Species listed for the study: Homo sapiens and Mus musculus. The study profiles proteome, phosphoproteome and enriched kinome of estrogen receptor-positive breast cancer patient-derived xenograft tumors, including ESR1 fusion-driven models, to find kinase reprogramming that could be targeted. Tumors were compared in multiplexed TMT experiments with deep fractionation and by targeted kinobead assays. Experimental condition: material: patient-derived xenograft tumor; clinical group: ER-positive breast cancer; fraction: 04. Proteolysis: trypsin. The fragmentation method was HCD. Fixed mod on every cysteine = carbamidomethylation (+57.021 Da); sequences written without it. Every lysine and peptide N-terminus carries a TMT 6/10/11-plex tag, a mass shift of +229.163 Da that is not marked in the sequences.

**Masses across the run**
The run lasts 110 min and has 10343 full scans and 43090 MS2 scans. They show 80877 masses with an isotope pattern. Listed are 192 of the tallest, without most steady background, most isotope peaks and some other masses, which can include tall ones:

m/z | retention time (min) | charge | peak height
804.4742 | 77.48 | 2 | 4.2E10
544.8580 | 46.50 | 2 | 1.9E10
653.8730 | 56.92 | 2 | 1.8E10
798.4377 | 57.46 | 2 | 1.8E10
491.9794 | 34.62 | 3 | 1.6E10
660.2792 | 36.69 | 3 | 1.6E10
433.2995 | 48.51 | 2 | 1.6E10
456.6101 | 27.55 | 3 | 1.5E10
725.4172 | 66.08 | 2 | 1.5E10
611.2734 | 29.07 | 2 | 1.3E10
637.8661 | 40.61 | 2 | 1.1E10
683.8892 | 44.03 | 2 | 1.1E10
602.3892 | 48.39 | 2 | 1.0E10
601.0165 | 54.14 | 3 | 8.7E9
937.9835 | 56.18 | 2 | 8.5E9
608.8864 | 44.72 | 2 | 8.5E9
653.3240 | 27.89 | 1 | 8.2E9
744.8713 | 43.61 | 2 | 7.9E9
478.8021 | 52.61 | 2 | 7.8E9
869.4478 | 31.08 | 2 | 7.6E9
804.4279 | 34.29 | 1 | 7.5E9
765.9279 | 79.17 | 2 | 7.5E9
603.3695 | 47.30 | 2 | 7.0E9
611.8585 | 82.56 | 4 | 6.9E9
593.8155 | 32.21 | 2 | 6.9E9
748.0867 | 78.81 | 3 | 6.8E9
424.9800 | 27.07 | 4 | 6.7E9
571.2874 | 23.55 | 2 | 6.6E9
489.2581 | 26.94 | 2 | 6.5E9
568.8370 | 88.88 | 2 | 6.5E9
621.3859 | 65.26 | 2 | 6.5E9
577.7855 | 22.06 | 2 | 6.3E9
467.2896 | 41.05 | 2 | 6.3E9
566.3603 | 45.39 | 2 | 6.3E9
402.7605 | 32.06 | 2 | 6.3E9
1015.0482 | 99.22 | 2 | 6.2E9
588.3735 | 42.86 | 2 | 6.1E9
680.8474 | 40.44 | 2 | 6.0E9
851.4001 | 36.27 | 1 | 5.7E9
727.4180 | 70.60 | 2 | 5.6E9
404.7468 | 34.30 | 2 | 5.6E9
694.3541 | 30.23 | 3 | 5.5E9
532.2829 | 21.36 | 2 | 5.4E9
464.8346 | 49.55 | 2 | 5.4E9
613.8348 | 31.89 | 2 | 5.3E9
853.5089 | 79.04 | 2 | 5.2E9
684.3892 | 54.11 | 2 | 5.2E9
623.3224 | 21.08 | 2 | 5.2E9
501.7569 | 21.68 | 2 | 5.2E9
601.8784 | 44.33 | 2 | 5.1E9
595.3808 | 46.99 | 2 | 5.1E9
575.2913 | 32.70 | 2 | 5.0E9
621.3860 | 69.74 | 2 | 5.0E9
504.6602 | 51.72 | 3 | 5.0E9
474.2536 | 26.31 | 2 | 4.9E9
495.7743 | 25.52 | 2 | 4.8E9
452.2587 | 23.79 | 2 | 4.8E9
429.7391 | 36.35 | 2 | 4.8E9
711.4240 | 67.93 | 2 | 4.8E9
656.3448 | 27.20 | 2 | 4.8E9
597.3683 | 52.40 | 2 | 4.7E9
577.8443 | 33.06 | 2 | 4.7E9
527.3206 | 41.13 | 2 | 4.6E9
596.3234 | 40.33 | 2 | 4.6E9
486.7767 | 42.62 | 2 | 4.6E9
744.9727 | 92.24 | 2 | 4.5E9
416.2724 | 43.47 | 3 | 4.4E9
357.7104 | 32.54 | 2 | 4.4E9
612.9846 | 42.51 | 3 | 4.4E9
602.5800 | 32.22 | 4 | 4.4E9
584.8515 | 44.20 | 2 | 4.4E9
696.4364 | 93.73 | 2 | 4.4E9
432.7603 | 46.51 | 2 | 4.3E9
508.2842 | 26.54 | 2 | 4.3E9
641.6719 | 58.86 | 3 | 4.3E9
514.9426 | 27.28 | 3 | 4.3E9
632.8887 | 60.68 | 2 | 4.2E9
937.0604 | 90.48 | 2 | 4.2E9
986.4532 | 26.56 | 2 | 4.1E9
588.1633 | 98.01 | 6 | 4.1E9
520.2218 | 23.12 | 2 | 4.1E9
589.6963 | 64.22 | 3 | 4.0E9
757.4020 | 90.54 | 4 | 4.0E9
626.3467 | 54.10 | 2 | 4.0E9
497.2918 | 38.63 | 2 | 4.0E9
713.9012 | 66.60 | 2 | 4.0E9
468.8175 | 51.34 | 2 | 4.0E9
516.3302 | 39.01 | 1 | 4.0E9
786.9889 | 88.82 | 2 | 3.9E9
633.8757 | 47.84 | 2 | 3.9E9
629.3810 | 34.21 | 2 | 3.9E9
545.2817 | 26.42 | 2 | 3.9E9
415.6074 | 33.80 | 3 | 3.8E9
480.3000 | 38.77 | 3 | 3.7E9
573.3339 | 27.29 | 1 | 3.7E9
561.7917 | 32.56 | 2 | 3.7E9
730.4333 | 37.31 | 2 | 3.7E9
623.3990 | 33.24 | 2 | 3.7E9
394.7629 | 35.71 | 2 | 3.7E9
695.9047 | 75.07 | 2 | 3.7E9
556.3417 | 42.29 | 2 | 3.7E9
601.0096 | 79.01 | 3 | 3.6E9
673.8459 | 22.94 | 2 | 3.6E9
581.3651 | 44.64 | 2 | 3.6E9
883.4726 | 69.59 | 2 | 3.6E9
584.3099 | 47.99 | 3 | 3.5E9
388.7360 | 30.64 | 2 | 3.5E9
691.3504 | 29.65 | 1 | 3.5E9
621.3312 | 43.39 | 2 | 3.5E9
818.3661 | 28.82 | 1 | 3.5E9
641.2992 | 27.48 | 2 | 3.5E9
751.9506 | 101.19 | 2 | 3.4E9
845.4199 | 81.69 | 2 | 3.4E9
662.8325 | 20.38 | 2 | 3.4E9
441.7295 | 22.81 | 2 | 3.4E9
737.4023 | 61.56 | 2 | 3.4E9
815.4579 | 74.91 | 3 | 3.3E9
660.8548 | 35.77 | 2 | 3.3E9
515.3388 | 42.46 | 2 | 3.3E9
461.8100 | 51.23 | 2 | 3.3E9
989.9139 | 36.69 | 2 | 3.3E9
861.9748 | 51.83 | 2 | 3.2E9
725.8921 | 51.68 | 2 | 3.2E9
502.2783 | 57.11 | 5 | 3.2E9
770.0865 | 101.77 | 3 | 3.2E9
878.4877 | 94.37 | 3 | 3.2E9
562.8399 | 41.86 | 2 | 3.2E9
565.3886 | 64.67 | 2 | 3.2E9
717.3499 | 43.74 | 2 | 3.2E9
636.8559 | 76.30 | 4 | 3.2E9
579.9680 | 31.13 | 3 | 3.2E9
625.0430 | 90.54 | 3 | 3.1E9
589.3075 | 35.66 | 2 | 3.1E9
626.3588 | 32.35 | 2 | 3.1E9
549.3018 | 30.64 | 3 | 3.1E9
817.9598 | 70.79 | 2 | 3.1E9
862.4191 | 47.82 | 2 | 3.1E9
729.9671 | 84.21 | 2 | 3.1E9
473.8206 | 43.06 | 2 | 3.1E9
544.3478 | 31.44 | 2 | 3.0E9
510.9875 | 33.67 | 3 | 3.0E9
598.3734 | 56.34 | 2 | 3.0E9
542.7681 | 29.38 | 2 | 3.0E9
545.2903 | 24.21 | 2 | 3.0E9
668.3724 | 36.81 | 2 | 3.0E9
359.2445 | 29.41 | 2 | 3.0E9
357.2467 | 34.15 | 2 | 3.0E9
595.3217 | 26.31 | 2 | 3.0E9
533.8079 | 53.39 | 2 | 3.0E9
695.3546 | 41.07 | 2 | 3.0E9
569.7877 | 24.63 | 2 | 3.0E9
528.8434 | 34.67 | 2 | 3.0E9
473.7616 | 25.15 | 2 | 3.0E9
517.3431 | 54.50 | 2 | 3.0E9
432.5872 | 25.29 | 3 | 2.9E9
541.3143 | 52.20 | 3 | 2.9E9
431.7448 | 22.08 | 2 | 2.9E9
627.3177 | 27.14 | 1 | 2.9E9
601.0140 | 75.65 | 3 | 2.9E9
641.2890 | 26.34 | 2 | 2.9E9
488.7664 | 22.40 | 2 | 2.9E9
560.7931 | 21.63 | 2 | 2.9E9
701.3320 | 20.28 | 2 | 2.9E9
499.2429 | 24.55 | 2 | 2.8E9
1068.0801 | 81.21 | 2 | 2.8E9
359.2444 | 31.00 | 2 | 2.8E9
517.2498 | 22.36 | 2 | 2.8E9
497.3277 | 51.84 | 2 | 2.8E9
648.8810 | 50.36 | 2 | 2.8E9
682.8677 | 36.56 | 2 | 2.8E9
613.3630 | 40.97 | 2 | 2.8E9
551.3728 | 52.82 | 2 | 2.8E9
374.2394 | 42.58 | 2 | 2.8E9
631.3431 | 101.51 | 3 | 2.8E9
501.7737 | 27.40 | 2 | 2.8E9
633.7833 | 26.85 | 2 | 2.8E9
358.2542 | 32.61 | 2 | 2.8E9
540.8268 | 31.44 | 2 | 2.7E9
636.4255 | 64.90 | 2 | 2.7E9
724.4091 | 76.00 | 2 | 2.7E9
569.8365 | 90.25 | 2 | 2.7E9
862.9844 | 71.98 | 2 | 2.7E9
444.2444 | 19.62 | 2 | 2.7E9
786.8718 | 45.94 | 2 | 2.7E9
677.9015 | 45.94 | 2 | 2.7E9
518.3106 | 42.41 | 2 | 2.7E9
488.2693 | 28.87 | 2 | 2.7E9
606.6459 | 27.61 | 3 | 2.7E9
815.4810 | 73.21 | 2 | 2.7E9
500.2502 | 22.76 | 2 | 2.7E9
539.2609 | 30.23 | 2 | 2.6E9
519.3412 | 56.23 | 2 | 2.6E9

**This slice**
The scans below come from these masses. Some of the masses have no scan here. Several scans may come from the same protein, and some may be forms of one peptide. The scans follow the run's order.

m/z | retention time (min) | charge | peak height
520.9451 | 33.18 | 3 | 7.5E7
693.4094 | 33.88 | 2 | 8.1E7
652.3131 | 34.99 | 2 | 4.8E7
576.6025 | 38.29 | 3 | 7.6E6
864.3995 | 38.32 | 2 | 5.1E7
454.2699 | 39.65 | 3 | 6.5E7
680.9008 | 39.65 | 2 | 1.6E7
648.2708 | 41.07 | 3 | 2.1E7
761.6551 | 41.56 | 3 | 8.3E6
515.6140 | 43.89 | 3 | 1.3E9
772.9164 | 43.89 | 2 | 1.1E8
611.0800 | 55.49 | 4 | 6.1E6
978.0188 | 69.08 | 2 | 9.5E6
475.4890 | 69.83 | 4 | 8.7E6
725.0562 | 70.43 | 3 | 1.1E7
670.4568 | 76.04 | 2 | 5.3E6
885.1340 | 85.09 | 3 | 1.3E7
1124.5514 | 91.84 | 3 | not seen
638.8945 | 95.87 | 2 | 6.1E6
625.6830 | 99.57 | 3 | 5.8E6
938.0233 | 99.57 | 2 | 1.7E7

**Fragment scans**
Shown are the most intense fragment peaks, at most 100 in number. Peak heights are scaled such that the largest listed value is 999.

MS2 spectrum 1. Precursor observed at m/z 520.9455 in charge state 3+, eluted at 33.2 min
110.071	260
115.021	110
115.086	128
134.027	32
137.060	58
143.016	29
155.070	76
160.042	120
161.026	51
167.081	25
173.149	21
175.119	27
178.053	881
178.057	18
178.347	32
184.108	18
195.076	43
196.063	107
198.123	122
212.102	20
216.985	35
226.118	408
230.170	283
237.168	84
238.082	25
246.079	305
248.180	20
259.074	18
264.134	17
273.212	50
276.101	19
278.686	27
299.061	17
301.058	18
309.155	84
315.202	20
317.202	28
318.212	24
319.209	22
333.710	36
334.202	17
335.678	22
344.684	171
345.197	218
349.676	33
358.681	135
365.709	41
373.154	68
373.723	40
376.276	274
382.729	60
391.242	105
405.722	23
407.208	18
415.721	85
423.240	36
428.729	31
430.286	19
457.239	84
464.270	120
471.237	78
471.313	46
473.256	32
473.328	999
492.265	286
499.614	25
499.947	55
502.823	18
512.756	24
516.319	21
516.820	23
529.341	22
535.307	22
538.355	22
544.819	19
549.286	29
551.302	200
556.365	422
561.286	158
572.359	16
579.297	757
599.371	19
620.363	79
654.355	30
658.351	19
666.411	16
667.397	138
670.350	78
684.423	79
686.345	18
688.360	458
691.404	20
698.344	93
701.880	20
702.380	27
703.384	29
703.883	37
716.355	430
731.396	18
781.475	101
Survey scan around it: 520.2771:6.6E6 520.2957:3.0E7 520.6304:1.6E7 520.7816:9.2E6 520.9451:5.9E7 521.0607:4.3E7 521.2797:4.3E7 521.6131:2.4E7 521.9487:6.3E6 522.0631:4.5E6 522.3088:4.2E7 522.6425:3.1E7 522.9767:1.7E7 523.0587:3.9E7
Match: DFSHPQM[Oxidation]PK
Confidence: almost certain
Peak labels:
  376.276 y_1
  473.328 y_2
  237.168 y_2^2
  620.363 y_3
  423.240 y_5^2
  345.197 b_1
  492.265 b_2
  579.297 b_3
  716.355 b_4
  358.681 b_4^2
  407.208 b_5^2
  471.237 b_6^2
  556.365 y_3-64
  684.423 y_4-64
  731.396 y_4-17
  781.475 y_5-64
  391.242 y_5-64^2
  561.286 b_3-18
  698.344 b_4-18
  349.676 b_4-18^2
  317.202 a_1
  464.270 a_2
  551.302 a_3
  688.360 a_4
  499.614 prec-64^3
  198.123 internal-PQ-28
  226.118 internal-PQ
  276.101 internal-QM[Oxidation]
  373.154 internal-PQM[Oxidation]
  110.071 immonium H
  230.170 whole tag

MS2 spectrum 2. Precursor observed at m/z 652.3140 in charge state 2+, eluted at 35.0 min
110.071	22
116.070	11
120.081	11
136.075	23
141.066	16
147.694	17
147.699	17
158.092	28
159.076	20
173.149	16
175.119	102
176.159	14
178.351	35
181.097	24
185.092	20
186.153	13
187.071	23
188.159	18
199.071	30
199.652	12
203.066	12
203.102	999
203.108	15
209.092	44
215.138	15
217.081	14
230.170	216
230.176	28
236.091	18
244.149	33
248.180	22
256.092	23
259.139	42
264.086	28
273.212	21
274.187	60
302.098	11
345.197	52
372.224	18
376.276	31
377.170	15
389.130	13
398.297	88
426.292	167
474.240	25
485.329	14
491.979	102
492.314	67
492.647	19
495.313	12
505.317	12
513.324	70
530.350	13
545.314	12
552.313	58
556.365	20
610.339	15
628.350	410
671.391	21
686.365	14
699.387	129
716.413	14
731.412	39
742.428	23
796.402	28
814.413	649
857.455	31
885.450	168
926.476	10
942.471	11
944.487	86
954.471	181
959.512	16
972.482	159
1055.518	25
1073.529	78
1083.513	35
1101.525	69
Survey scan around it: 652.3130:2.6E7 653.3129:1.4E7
Match: PVSDADASEPS
Confidence: almost certain
Peak labels:
  203.102 y_2
  426.292 b_2
  513.324 b_3
  628.350 b_4
  699.387 b_5
  814.413 b_6
  885.450 b_7
  972.482 b_8
  1101.525 b_9
  185.092 y_2-18
  495.313 b_3-18
  610.339 b_4-18
  796.402 b_6-18
  954.471 b_8-18
  1083.513 b_9-18
  398.297 a_2
  485.329 a_3
  671.391 a_5
  857.455 a_7
  944.487 a_8
  1073.529 a_9
  141.066 internal-AS-18
  159.076 internal-AS
  187.071 internal-DA
  199.071 internal-SE-18
  203.066 internal-SD
  217.081 internal-SE
  302.098 internal-DAD
  389.130 internal-SDAD
  230.170 whole tag

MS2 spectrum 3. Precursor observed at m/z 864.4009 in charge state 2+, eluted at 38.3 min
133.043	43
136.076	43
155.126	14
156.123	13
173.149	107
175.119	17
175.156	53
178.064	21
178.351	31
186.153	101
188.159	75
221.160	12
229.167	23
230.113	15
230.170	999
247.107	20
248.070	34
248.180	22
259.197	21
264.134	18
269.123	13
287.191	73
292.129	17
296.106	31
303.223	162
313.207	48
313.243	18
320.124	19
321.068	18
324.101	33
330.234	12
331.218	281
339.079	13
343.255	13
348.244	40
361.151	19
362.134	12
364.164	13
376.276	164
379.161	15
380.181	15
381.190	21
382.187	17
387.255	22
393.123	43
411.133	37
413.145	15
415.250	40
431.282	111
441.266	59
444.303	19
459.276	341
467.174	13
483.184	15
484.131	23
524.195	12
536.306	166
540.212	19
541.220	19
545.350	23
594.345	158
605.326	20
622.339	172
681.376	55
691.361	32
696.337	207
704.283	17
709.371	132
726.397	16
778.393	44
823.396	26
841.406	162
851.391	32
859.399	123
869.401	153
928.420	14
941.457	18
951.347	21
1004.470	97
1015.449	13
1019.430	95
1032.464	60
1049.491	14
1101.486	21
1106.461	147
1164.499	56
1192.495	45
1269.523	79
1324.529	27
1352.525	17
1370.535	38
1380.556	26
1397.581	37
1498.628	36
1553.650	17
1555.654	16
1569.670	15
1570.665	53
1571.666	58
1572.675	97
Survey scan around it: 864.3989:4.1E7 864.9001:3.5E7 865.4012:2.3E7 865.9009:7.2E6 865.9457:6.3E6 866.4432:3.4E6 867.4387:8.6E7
Match: TQYSCYCCK
Confidence: almost certain
Peak labels:
  376.276 y_1
  536.306 y_2
  696.337 y_3
  859.399 y_4
  1019.430 y_5
  1106.461 y_6
  1269.523 y_7
  1397.581 y_8
  331.218 b_1
  459.276 b_2
  622.339 b_3
  709.371 b_4
  869.401 b_5
  1032.464 b_6
  1192.495 b_7
  1352.525 b_8
  1380.556 y_8-17
  441.266 b_2-18
  691.361 b_4-18
  851.391 b_5-18
  303.223 a_1
  431.282 a_2
  594.345 a_3
  681.376 a_4
  841.406 a_5
  1004.470 a_6
  1164.499 a_7
  1324.529 a_8
  248.070 internal-SC
  264.134 internal-QY-28
  292.129 internal-QY
  296.106 internal-CY-28
  321.068 internal-CC
  324.101 internal-CY
  361.151 internal-QYS-18
  379.161 internal-QYS
  393.123 internal-YSC-18
  411.133 internal-YSC
  484.131 internal-CYC
  133.043 immonium C(cam)
  136.076 immonium Y
  230.170 whole tag

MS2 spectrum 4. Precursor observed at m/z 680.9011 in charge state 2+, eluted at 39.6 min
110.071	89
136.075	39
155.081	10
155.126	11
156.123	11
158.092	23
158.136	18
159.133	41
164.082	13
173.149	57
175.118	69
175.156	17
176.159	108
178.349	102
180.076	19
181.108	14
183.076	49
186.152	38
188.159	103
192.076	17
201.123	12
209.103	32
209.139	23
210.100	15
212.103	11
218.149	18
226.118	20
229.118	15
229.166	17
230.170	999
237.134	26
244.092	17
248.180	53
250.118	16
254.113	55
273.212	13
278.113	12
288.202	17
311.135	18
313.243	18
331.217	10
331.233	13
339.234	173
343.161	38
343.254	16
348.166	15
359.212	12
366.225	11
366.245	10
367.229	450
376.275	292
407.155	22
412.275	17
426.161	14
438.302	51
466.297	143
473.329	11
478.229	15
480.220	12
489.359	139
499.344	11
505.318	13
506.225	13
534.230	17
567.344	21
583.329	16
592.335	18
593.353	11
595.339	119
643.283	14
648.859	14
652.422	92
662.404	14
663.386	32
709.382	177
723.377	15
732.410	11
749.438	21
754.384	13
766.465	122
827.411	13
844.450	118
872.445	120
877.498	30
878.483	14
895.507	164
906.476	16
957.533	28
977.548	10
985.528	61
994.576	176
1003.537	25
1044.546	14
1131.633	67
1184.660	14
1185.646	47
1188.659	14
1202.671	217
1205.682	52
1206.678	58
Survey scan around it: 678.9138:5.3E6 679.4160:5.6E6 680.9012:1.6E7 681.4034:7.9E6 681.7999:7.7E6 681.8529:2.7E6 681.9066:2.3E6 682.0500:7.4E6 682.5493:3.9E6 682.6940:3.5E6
Match: HVENYLK
Confidence: almost certain
Peak labels:
  376.275 y_1
  489.359 y_2
  652.422 y_3
  766.465 y_4
  895.507 y_5
  994.576 y_6
  367.229 b_1
  466.297 b_2
  595.339 b_3
  709.382 b_4
  872.445 b_5
  985.528 b_6
  749.438 y_4-17
  877.498 y_5-18
  878.483 y_5-17
  977.548 y_6-17
  339.234 a_1
  438.302 a_2
  567.344 a_3
  844.450 a_5
  957.533 a_6
  201.123 internal-VE-28
  229.118 internal-VE
  244.092 internal-EN
  250.118 internal-NY-28
  278.113 internal-NY
  343.161 internal-VEN
  407.155 internal-ENY
  506.225 internal-VENY
  110.071 immonium H
  136.075 immonium Y
  230.170 whole tag

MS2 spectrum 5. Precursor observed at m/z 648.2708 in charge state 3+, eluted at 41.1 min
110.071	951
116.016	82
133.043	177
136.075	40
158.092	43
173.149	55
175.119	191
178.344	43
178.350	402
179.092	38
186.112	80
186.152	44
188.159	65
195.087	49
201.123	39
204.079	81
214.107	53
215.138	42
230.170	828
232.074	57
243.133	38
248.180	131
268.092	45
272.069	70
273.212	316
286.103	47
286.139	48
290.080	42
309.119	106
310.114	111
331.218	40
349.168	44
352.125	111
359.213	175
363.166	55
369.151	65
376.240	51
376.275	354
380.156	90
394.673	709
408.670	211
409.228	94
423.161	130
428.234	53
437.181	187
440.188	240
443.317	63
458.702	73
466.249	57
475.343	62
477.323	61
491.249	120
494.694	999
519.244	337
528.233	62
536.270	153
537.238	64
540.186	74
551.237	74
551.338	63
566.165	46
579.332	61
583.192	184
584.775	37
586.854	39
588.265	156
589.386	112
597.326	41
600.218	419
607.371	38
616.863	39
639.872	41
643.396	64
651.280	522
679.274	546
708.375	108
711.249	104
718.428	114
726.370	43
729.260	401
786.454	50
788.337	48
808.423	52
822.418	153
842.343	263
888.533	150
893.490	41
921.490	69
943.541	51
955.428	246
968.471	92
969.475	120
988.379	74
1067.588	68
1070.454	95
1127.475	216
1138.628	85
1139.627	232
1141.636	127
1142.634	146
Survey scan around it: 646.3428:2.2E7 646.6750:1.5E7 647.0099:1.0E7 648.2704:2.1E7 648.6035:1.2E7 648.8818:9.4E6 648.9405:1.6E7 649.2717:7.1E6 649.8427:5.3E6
Match: unassigned

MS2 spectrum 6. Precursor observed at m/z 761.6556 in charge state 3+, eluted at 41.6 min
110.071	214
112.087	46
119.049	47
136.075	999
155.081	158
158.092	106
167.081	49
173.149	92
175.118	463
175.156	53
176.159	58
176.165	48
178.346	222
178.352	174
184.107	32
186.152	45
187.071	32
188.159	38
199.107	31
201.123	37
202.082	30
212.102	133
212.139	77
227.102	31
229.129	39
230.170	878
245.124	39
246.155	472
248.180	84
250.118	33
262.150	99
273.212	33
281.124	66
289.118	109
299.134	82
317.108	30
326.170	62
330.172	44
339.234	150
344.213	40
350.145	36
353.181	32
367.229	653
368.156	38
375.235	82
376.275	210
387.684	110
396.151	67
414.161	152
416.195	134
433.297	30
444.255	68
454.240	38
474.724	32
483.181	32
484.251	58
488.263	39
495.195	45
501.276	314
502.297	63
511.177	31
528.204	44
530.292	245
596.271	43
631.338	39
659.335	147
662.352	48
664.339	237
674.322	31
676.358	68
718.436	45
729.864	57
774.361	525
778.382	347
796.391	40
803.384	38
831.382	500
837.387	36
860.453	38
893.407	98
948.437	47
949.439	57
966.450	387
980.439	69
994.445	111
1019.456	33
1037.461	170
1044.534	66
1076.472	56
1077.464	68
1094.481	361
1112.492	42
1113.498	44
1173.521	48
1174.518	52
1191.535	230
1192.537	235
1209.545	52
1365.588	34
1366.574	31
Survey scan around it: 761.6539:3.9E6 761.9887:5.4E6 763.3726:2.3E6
Match: unknown

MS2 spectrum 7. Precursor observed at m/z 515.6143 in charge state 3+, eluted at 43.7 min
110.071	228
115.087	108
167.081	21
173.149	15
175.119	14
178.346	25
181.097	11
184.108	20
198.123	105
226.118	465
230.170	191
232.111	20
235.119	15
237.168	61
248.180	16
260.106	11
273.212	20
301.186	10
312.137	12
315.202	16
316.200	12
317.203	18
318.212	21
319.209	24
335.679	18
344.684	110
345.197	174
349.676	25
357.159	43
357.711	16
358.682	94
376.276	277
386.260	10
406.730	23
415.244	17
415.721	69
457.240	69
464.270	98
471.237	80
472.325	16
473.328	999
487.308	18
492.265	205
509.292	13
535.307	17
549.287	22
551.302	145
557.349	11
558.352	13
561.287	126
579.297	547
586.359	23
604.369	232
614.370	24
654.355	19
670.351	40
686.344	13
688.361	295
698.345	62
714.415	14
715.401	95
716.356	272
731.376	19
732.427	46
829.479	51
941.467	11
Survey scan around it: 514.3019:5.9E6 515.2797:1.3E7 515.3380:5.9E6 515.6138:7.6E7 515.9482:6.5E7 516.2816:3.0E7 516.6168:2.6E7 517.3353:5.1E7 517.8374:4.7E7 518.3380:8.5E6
Relative to scan 1, the neutral mass is about 15.99 Da lighter. The peaks in common include that scan's b_2, b_3, b_4, b_4^2, b_6^2, y_1, y_2 and y_2^2. Moved by the same mass, divided by the ion's charge: that scan's y_3 to 604.369, y_5^2 to 415.244.
Match: DFSHPQMPK
Confidence: almost certain
Peak labels:
  376.276 y_1
  473.328 y_2
  237.168 y_2^2
  604.369 y_3
  732.427 y_4
  829.479 y_5
  415.244 y_5^2
  345.197 b_1
  492.265 b_2
  579.297 b_3
  716.356 b_4
  358.682 b_4^2
  941.467 b_6
  471.237 b_6^2
  586.359 y_3-18
  714.415 y_4-18
  715.401 y_4-17
  406.730 y_5-17^2
  561.287 b_3-18
  698.345 b_4-18
  349.676 b_4-18^2
  317.203 a_1
  464.270 a_2
  551.302 a_3
  688.361 a_4
  198.123 internal-PQ-28
  226.118 internal-PQ
  232.111 internal-QM-28
  235.119 internal-HP
  260.106 internal-QM
  357.159 internal-PQM
  110.071 immonium H
  230.170 whole tag

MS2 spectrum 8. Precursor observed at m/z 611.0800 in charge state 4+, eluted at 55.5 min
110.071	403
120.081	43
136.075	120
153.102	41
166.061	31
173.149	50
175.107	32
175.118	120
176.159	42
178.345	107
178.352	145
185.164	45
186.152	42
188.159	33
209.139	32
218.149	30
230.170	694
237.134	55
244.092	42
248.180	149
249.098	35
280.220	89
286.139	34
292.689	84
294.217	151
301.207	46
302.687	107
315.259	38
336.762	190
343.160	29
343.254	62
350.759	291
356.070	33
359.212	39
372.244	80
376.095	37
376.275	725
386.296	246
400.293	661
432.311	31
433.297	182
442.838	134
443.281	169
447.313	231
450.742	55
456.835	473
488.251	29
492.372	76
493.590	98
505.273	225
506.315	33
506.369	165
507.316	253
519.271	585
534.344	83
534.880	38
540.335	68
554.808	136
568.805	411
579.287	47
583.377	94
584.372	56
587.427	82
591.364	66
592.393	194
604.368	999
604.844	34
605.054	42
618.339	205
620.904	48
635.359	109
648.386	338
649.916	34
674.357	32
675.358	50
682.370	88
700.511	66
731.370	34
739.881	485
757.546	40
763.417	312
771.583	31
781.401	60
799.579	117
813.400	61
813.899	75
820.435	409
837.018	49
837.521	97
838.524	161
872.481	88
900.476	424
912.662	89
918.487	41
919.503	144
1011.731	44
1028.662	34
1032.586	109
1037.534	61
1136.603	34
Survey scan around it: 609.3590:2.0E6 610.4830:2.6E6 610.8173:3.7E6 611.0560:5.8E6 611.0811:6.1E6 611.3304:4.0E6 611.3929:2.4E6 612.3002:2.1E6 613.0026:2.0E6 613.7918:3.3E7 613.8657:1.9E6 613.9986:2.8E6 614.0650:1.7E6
Match: LYEQHHVVQDM[Oxidation]LVPMK
Confidence: almost certain
Peak labels:
  376.275 y_1
  507.316 y_2
  604.368 y_3
  302.687 y_3^2
  343.254 b_1
  506.315 b_2
  635.359 b_3
  763.417 b_4
  900.476 b_5
  450.742 b_5^2
  1037.534 b_6
  519.271 b_6^2
  1136.603 b_7
  568.805 b_7^2
  618.339 b_8^2
  682.370 b_9^2
  739.881 b_10^2
  493.590 b_10^3
  813.400 b_11^2
  731.370 b_10-17^2
  315.259 a_1
  872.481 a_5
  343.160 internal-VQD
  110.071 immonium H
  136.075 immonium Y
  230.170 whole tag
  813.899 b_11^2 iso1

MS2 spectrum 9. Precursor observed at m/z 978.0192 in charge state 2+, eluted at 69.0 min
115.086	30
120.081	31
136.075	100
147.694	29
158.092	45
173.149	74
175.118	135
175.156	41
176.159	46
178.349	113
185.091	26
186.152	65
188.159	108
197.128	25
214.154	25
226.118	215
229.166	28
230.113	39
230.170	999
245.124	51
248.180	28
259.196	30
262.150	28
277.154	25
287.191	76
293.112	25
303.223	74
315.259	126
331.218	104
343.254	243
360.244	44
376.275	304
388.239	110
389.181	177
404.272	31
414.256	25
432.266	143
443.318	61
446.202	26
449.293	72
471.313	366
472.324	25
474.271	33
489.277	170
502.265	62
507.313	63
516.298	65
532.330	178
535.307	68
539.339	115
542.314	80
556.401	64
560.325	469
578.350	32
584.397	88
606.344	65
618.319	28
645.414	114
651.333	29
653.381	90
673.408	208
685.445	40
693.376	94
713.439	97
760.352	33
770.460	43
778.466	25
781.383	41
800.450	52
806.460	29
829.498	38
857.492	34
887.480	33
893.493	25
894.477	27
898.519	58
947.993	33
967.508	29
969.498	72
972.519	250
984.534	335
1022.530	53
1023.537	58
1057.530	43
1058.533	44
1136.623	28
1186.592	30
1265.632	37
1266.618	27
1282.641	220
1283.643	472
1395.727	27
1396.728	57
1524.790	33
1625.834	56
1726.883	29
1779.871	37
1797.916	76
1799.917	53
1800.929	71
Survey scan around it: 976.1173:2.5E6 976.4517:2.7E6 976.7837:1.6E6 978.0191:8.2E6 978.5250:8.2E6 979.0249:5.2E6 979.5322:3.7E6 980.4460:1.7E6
Match: TTQIPQYLYEGGISR
Confidence: almost certain
Peak labels:
  175.118 y_1
  262.150 y_2
  489.277 y_5
  618.319 y_6
  781.383 y_7
  1057.530 y_9
  1282.641 y_11
  1395.727 y_12
  331.218 b_1
  432.266 b_2
  560.325 b_3
  673.408 b_4
  770.460 b_5
  898.519 b_6
  158.092 y_1-17
  245.124 y_2-17
  414.256 b_2-18
  542.314 b_3-18
  303.223 a_1
  404.272 a_2
  532.330 a_3
  645.414 a_4
  389.181 internal-PQY
  502.265 internal-IPQY
  136.075 immonium Y
  230.170 whole tag
  1058.533 y_9 iso1

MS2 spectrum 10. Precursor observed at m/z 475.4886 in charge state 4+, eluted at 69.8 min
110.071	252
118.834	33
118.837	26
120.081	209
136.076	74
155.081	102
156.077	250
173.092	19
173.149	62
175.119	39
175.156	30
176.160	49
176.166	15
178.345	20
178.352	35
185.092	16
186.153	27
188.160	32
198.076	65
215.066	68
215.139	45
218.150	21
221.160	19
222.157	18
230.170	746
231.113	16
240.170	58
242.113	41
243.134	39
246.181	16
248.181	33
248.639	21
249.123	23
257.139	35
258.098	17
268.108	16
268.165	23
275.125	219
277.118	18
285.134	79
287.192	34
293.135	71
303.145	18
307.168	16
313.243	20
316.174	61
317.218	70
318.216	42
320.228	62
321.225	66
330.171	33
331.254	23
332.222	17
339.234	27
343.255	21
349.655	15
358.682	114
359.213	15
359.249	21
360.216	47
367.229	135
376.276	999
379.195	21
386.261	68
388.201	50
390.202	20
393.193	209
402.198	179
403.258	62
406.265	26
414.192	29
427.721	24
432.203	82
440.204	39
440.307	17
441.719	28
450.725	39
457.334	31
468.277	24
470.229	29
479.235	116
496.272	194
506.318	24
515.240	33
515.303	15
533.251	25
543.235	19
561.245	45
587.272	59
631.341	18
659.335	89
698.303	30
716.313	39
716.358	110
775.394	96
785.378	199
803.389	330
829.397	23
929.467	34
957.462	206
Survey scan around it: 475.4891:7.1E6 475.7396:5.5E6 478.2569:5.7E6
Match: HEYGSPGILEFFHH
Confidence: almost certain
Peak labels:
  156.077 y_1
  293.135 y_2
  440.204 y_3
  587.272 y_4
  716.313 y_5
  829.397 y_6
  367.229 b_1
  496.272 b_2
  248.639 b_2^2
  659.335 b_3
  330.171 b_3^2
  716.358 b_4
  358.682 b_4^2
  803.389 b_5
  402.198 b_5^2
  450.725 b_6^2
  957.462 b_7
  479.235 b_7^2
  275.125 y_2-18
  698.303 y_5-18
  349.655 y_5-18^2
  785.378 b_5-18
  393.193 b_5-18^2
  441.719 b_6-18^2
  470.229 b_7-18^2
  339.234 a_1
  468.277 a_2
  631.341 a_3
  775.394 a_5
  929.467 a_7
  155.081 internal-PG
  185.092 internal-SP
  215.139 internal-LE-28
  242.113 internal-GSP
  243.134 internal-LE
  249.123 internal-EF-28
  257.139 internal-FH-28
  268.165 internal-PGI
  277.118 internal-EF
  285.134 internal-FH
  390.202 internal-LEF
  432.203 internal-FFH
  561.245 internal-EFFH
  110.071 immonium H
  120.081 immonium F
  136.076 immonium Y
  230.170 whole tag

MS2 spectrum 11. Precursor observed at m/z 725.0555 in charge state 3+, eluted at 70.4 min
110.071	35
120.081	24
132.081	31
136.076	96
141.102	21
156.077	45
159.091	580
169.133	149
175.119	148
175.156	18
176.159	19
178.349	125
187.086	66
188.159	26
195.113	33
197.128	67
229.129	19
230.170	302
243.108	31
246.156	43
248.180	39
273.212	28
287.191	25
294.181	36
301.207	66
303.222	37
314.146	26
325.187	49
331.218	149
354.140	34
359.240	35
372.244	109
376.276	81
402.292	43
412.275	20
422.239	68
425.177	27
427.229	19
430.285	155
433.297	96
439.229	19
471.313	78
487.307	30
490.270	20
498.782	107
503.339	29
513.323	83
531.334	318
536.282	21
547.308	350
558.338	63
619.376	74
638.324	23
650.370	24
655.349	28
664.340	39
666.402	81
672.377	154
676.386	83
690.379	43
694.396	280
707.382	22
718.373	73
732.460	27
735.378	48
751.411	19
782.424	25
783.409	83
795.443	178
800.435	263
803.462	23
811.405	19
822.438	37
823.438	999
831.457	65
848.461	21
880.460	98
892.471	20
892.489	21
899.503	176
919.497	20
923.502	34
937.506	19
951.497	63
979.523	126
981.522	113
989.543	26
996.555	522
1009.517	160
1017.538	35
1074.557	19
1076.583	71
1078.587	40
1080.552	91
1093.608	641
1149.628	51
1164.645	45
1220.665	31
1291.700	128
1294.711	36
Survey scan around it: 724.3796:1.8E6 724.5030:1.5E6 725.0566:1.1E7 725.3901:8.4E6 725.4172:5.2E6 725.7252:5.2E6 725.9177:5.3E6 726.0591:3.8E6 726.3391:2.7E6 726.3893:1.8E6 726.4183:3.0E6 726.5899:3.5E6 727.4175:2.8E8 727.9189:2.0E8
Match: TVTYEWAPPVQNQALAR
Confidence: almost certain
Peak labels:
  175.119 y_1
  246.156 y_2
  359.240 y_3
  558.338 y_5
  672.377 y_6
  800.435 y_7
  899.503 y_8
  996.555 y_9
  498.782 y_9^2
  1093.608 y_10
  547.308 y_10^2
  1164.645 y_11
  331.218 b_1
  430.285 b_2
  531.334 b_3
  694.396 b_4
  823.438 b_5
  1009.517 b_6
  1080.552 b_7
  229.129 y_2-17
  655.349 y_6-17
  783.409 y_7-17
  979.523 y_9-17
  490.270 y_9-17^2
  1076.583 y_10-17
  412.275 b_2-18
  513.323 b_3-18
  676.386 b_4-18
  303.222 a_1
  402.292 a_2
  503.339 a_3
  666.402 a_4
  795.443 a_5
  981.522 a_6
  169.133 internal-PV-28
  195.113 internal-PP
  197.128 internal-PV
  243.108 internal-QN
  294.181 internal-PPV
  314.146 internal-NQA
  325.187 internal-PVQ
  422.239 internal-PPVQ
  427.229 internal-NQAL
  439.229 internal-PVQN
  536.282 internal-PPVQN
  638.324 internal-PVQNQA
  664.340 internal-PPVQNQ
  136.076 immonium Y
  159.091 immonium W
  230.170 whole tag

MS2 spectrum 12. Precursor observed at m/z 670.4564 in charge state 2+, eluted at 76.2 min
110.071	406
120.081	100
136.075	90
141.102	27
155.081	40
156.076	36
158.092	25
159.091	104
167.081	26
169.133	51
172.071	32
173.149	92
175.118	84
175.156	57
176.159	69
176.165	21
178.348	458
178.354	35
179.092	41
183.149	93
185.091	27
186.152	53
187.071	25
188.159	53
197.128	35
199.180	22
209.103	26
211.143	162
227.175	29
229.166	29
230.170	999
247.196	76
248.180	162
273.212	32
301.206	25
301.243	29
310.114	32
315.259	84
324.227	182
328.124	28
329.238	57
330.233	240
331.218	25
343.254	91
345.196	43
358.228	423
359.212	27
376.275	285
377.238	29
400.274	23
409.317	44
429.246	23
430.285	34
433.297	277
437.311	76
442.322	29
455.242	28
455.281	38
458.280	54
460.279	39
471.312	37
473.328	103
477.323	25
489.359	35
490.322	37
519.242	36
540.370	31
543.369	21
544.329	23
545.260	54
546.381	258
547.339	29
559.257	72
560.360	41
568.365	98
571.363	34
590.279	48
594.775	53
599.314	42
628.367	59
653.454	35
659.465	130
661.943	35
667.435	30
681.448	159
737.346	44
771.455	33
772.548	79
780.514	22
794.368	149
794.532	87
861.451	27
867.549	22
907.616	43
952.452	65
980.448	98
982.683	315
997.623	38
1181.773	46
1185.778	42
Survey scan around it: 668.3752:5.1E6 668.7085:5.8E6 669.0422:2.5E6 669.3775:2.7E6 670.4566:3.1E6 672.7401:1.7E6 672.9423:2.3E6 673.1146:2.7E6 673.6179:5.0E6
Match: QPLLIIGK
Confidence: almost certain
Peak labels:
  376.275 y_1
  433.297 y_2
  546.381 y_3
  659.465 y_4
  330.233 y_4^2
  772.548 y_5
  982.683 y_7
  358.228 b_1
  455.281 b_2
  568.365 b_3
  681.448 b_4
  794.532 b_5
  907.616 b_6
  540.370 a_3
  653.454 a_4
  661.943 prec-17^2
  324.227 internal-PLL
  437.311 internal-PLLI
  230.170 whole tag

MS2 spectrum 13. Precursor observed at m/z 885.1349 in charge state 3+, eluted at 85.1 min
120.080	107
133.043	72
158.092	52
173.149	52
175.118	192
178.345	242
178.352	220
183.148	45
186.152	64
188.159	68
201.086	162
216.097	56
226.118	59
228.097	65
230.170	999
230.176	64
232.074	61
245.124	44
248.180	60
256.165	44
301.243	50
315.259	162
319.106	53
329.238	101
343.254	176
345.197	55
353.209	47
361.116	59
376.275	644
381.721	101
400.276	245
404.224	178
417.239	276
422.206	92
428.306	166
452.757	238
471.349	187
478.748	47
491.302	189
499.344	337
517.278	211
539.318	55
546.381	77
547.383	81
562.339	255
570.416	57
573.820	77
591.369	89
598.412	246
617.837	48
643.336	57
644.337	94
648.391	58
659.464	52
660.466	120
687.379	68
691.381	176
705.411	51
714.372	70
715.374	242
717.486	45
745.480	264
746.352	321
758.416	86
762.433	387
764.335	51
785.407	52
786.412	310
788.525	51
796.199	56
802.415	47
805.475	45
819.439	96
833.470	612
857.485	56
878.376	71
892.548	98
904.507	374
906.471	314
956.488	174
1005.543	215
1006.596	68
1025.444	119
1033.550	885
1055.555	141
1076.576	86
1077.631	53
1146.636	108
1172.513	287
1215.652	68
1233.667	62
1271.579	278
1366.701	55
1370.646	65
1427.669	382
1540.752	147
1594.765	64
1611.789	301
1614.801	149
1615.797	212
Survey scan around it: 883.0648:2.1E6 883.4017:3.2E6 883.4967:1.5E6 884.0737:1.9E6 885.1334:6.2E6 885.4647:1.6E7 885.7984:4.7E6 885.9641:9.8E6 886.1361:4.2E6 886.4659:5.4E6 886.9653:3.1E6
Match: VVYGGGAAEISCALAVSQEADK
Confidence: almost certain
Peak labels:
  376.275 y_1
  491.302 y_2
  562.339 y_3
  691.381 y_4
  819.439 y_5
  906.471 y_6
  1005.543 y_7
  1076.576 y_8
  329.238 b_1
  428.306 b_2
  591.369 b_3
  648.391 b_4
  705.411 b_5
  762.433 b_6
  833.470 b_7
  904.507 b_8
  1033.550 b_9
  1146.636 b_10
  1233.667 b_11
  802.415 y_5-17
  1215.652 b_11-18
  301.243 a_1
  805.475 a_7
  256.165 internal-ALA
  319.106 internal-SCA
  133.043 immonium C(cam)
  230.170 whole tag

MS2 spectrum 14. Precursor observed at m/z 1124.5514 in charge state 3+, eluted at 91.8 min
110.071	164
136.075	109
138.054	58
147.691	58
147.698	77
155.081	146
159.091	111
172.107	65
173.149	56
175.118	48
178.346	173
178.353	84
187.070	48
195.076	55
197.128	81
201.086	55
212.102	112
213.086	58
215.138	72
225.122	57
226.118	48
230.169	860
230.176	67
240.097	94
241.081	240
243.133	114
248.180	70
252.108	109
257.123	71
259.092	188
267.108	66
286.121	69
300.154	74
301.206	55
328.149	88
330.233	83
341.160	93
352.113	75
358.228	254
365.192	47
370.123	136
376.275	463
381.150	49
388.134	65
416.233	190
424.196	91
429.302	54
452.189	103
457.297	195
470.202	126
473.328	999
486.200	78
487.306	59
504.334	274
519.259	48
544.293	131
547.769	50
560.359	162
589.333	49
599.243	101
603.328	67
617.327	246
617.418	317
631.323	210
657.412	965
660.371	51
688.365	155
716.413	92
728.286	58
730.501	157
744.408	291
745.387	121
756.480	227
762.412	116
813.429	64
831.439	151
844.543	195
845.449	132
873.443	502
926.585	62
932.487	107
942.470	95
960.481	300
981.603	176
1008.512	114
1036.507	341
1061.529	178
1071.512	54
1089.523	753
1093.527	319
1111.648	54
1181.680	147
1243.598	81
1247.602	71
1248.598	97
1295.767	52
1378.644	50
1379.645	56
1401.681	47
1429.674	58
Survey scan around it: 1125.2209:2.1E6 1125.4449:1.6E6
Match: ADQSISEEPGWEEEEEELEGIVPSPK
Confidence: almost certain
Peak labels:
  376.275 y_1
  473.328 y_2
  560.359 y_3
  657.412 y_4
  756.480 y_5
  926.585 y_7
  1093.527 y_17^2
  301.206 b_1
  416.233 b_2
  544.293 b_3
  631.323 b_4
  744.408 b_5
  831.439 b_6
  960.481 b_7
  1089.523 b_8
  1243.598 b_10
  1429.674 b_11
  813.429 b_6-18
  942.470 b_7-18
  1071.512 b_8-18
  603.328 a_4
  716.413 a_5
  932.487 a_7
  1061.529 a_8
  1401.681 a_11
  300.154 internal-LEG
  341.160 internal-PGW
  370.123 internal-EEE-18
  388.134 internal-EEE
  470.202 internal-EPGW
  599.243 internal-PGWEE
  728.286 internal-PGWEEE
  159.091 immonium W
  230.169 whole tag
Likely also present: QVCAGQYGPGMAELEQQIAEHNILQK (3+, m/z 1124.25): b_2 457.297, y_2 504.334, b_3 617.327, y_3 617.418, b_4 688.365, y_4 730.501, b_5 745.387, y_5 844.543, b_6 873.443, y_6 981.603, b_7 1036.507, y_8 1181.680, b_10 1247.602, b_11 1378.644

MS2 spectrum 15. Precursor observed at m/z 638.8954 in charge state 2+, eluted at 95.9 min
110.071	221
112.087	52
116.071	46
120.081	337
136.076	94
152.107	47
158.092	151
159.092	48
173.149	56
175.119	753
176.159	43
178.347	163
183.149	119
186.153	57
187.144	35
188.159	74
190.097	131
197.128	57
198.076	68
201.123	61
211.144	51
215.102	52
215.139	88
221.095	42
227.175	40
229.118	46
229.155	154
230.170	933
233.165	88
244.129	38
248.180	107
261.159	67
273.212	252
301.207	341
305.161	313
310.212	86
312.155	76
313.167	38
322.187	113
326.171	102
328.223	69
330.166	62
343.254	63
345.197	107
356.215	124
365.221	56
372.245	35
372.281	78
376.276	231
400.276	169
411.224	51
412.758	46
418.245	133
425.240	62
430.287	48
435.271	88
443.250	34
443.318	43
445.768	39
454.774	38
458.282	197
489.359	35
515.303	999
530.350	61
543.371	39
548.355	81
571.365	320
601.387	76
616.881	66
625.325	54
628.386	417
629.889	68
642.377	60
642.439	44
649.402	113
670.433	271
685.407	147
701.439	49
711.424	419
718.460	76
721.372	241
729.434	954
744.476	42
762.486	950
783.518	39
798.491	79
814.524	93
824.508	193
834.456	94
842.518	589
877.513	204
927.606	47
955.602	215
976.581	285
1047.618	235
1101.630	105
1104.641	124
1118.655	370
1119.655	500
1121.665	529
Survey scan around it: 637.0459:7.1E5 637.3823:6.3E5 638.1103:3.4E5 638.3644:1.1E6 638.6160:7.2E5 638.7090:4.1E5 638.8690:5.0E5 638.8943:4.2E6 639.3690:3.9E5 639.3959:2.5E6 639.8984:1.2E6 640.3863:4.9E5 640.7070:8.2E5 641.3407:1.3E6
Match: AVDITLLFR
Confidence: almost certain
Peak labels:
  175.119 y_1
  322.187 y_2
  435.271 y_3
  548.355 y_4
  649.402 y_5
  762.486 y_6
  877.513 y_7
  976.581 y_8
  301.207 b_1
  400.276 b_2
  515.303 b_3
  628.386 b_4
  729.434 b_5
  842.518 b_6
  955.602 b_7
  158.092 y_1-17
  305.161 y_2-17
  418.245 y_3-17
  744.476 y_6-18
  711.424 b_5-18
  824.508 b_6-18
  273.212 a_1
  372.281 a_2
  701.439 a_5
  814.524 a_6
  927.606 a_7
  629.889 prec-18^2
  187.144 internal-IT-28
  197.128 internal-IT-18
  201.123 internal-DI-28
  215.102 internal-VD
  215.139 internal-IT
  227.175 internal-LL
  229.118 internal-DI
  233.165 internal-LF-28
  261.159 internal-LF
  310.212 internal-ITL-18
  312.155 internal-DIT-18
  328.223 internal-ITL
  330.166 internal-DIT
  443.250 internal-DITL
  112.087 immonium R-17
  120.081 immonium F
  230.170 whole tag

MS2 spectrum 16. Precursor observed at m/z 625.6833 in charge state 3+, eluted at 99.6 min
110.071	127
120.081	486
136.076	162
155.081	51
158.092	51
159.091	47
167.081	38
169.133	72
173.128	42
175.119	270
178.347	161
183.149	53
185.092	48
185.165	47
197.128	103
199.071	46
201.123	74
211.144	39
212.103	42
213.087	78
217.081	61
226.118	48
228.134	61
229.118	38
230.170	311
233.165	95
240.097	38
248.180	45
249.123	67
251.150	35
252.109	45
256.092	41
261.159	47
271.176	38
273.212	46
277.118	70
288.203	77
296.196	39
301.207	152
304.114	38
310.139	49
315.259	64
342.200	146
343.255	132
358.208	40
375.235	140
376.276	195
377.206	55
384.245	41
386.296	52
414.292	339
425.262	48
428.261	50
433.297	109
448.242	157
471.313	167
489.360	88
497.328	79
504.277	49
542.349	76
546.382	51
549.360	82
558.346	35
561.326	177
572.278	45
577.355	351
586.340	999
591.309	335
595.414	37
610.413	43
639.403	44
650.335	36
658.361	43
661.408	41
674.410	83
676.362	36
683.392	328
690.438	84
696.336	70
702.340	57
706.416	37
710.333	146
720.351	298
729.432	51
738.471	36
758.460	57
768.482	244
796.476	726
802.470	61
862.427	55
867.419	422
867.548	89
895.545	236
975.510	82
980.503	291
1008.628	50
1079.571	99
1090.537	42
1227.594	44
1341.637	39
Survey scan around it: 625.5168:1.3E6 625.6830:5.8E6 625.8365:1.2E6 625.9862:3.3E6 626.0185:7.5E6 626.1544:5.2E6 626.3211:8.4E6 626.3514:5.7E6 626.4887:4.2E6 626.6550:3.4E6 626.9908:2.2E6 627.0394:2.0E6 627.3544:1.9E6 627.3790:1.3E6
Match: LQDPLVLFESESLR
Confidence: almost certain
Peak labels:
  175.119 y_1
  288.203 y_2
  375.235 y_3
  504.277 y_4
  591.309 y_5
  720.351 y_6
  867.419 y_7
  980.503 y_8
  1079.571 y_9
  343.255 b_1
  471.313 b_2
  586.340 b_3
  683.392 b_4
  796.476 b_5
  895.545 b_6
  1008.628 b_7
  158.092 y_1-17
  271.176 y_2-17
  358.208 y_3-17
  702.340 y_6-18
  315.259 a_1
  558.346 a_3
  768.482 a_5
  867.548 a_6
  173.128 internal-SL-28
  183.149 internal-PL-28
  185.092 internal-DP-28
  199.071 internal-ES-18
  201.123 internal-SL
  211.144 internal-PL
  213.087 internal-DP
  217.081 internal-ES
  233.165 internal-LF-28
  249.123 internal-FE-28
  261.159 internal-LF
  277.118 internal-FE
  304.114 internal-SES
  120.081 immonium F
  230.170 whole tag

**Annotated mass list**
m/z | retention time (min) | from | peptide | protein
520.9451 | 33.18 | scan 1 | DFSHPQM[Oxidation]PK | CCT5
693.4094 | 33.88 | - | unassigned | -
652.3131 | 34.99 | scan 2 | PVSDADASEPS | Gorasp2
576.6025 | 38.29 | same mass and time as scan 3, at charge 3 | TQYSCYCCK | TES
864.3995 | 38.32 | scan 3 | TQYSCYCCK | TES
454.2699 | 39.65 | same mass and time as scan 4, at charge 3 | HVENYLK | DHCR24
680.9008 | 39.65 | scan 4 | HVENYLK | DHCR24
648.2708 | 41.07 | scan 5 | unassigned | -
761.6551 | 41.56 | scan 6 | unassigned | -
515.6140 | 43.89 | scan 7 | DFSHPQMPK | CCT5
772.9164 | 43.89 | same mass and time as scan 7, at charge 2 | DFSHPQMPK | CCT5
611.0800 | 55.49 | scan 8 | LYEQHHVVQDM[Oxidation]LVPMK | DHCR24
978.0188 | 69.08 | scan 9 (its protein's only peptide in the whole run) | TTQIPQYLYEGGISR | DHX33 (rests on one peptide)
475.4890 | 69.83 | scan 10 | HEYGSPGILEFFHH | CYFIP1 (or a close relative)
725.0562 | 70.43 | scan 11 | TVTYEWAPPVQNQALAR | TES
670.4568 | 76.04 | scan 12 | QPLLIIGK | HACL1
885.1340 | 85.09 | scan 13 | VVYGGGAAEISCALAVSQEADK | CCT5
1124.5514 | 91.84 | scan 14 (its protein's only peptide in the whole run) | ADQSISEEPGWEEEEEELEGIVPSPK | Bsdc1 (rests on one peptide)
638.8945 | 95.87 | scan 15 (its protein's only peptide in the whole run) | AVDITLLFR | STX18 (rests on one peptide)
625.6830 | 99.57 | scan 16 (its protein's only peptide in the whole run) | LQDPLVLFESESLR | HPS5 (rests on one peptide)
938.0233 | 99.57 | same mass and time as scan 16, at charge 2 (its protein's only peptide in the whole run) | LQDPLVLFESESLR | HPS5 (rests on one peptide)

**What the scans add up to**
- Scans 1, 7 and 13: 2 peptides of T-complex protein 1 subunit epsilon (CCT5, P48643, Homo sapiens). These scans cover residues 233-241 and 418-439 of its 541 residues.
- Scans 3 and 11: 2 peptides of Testin (TES, Q9UGI8, Homo sapiens). These scans cover residues 108-124 and 232-240 of its 421 residues.
- Scans 4 and 8: 2 peptides of Delta(24)-sterol reductase (DHCR24, Q15392, Homo sapiens). These scans cover residues 307-313 and 377-392 of its 516 residues.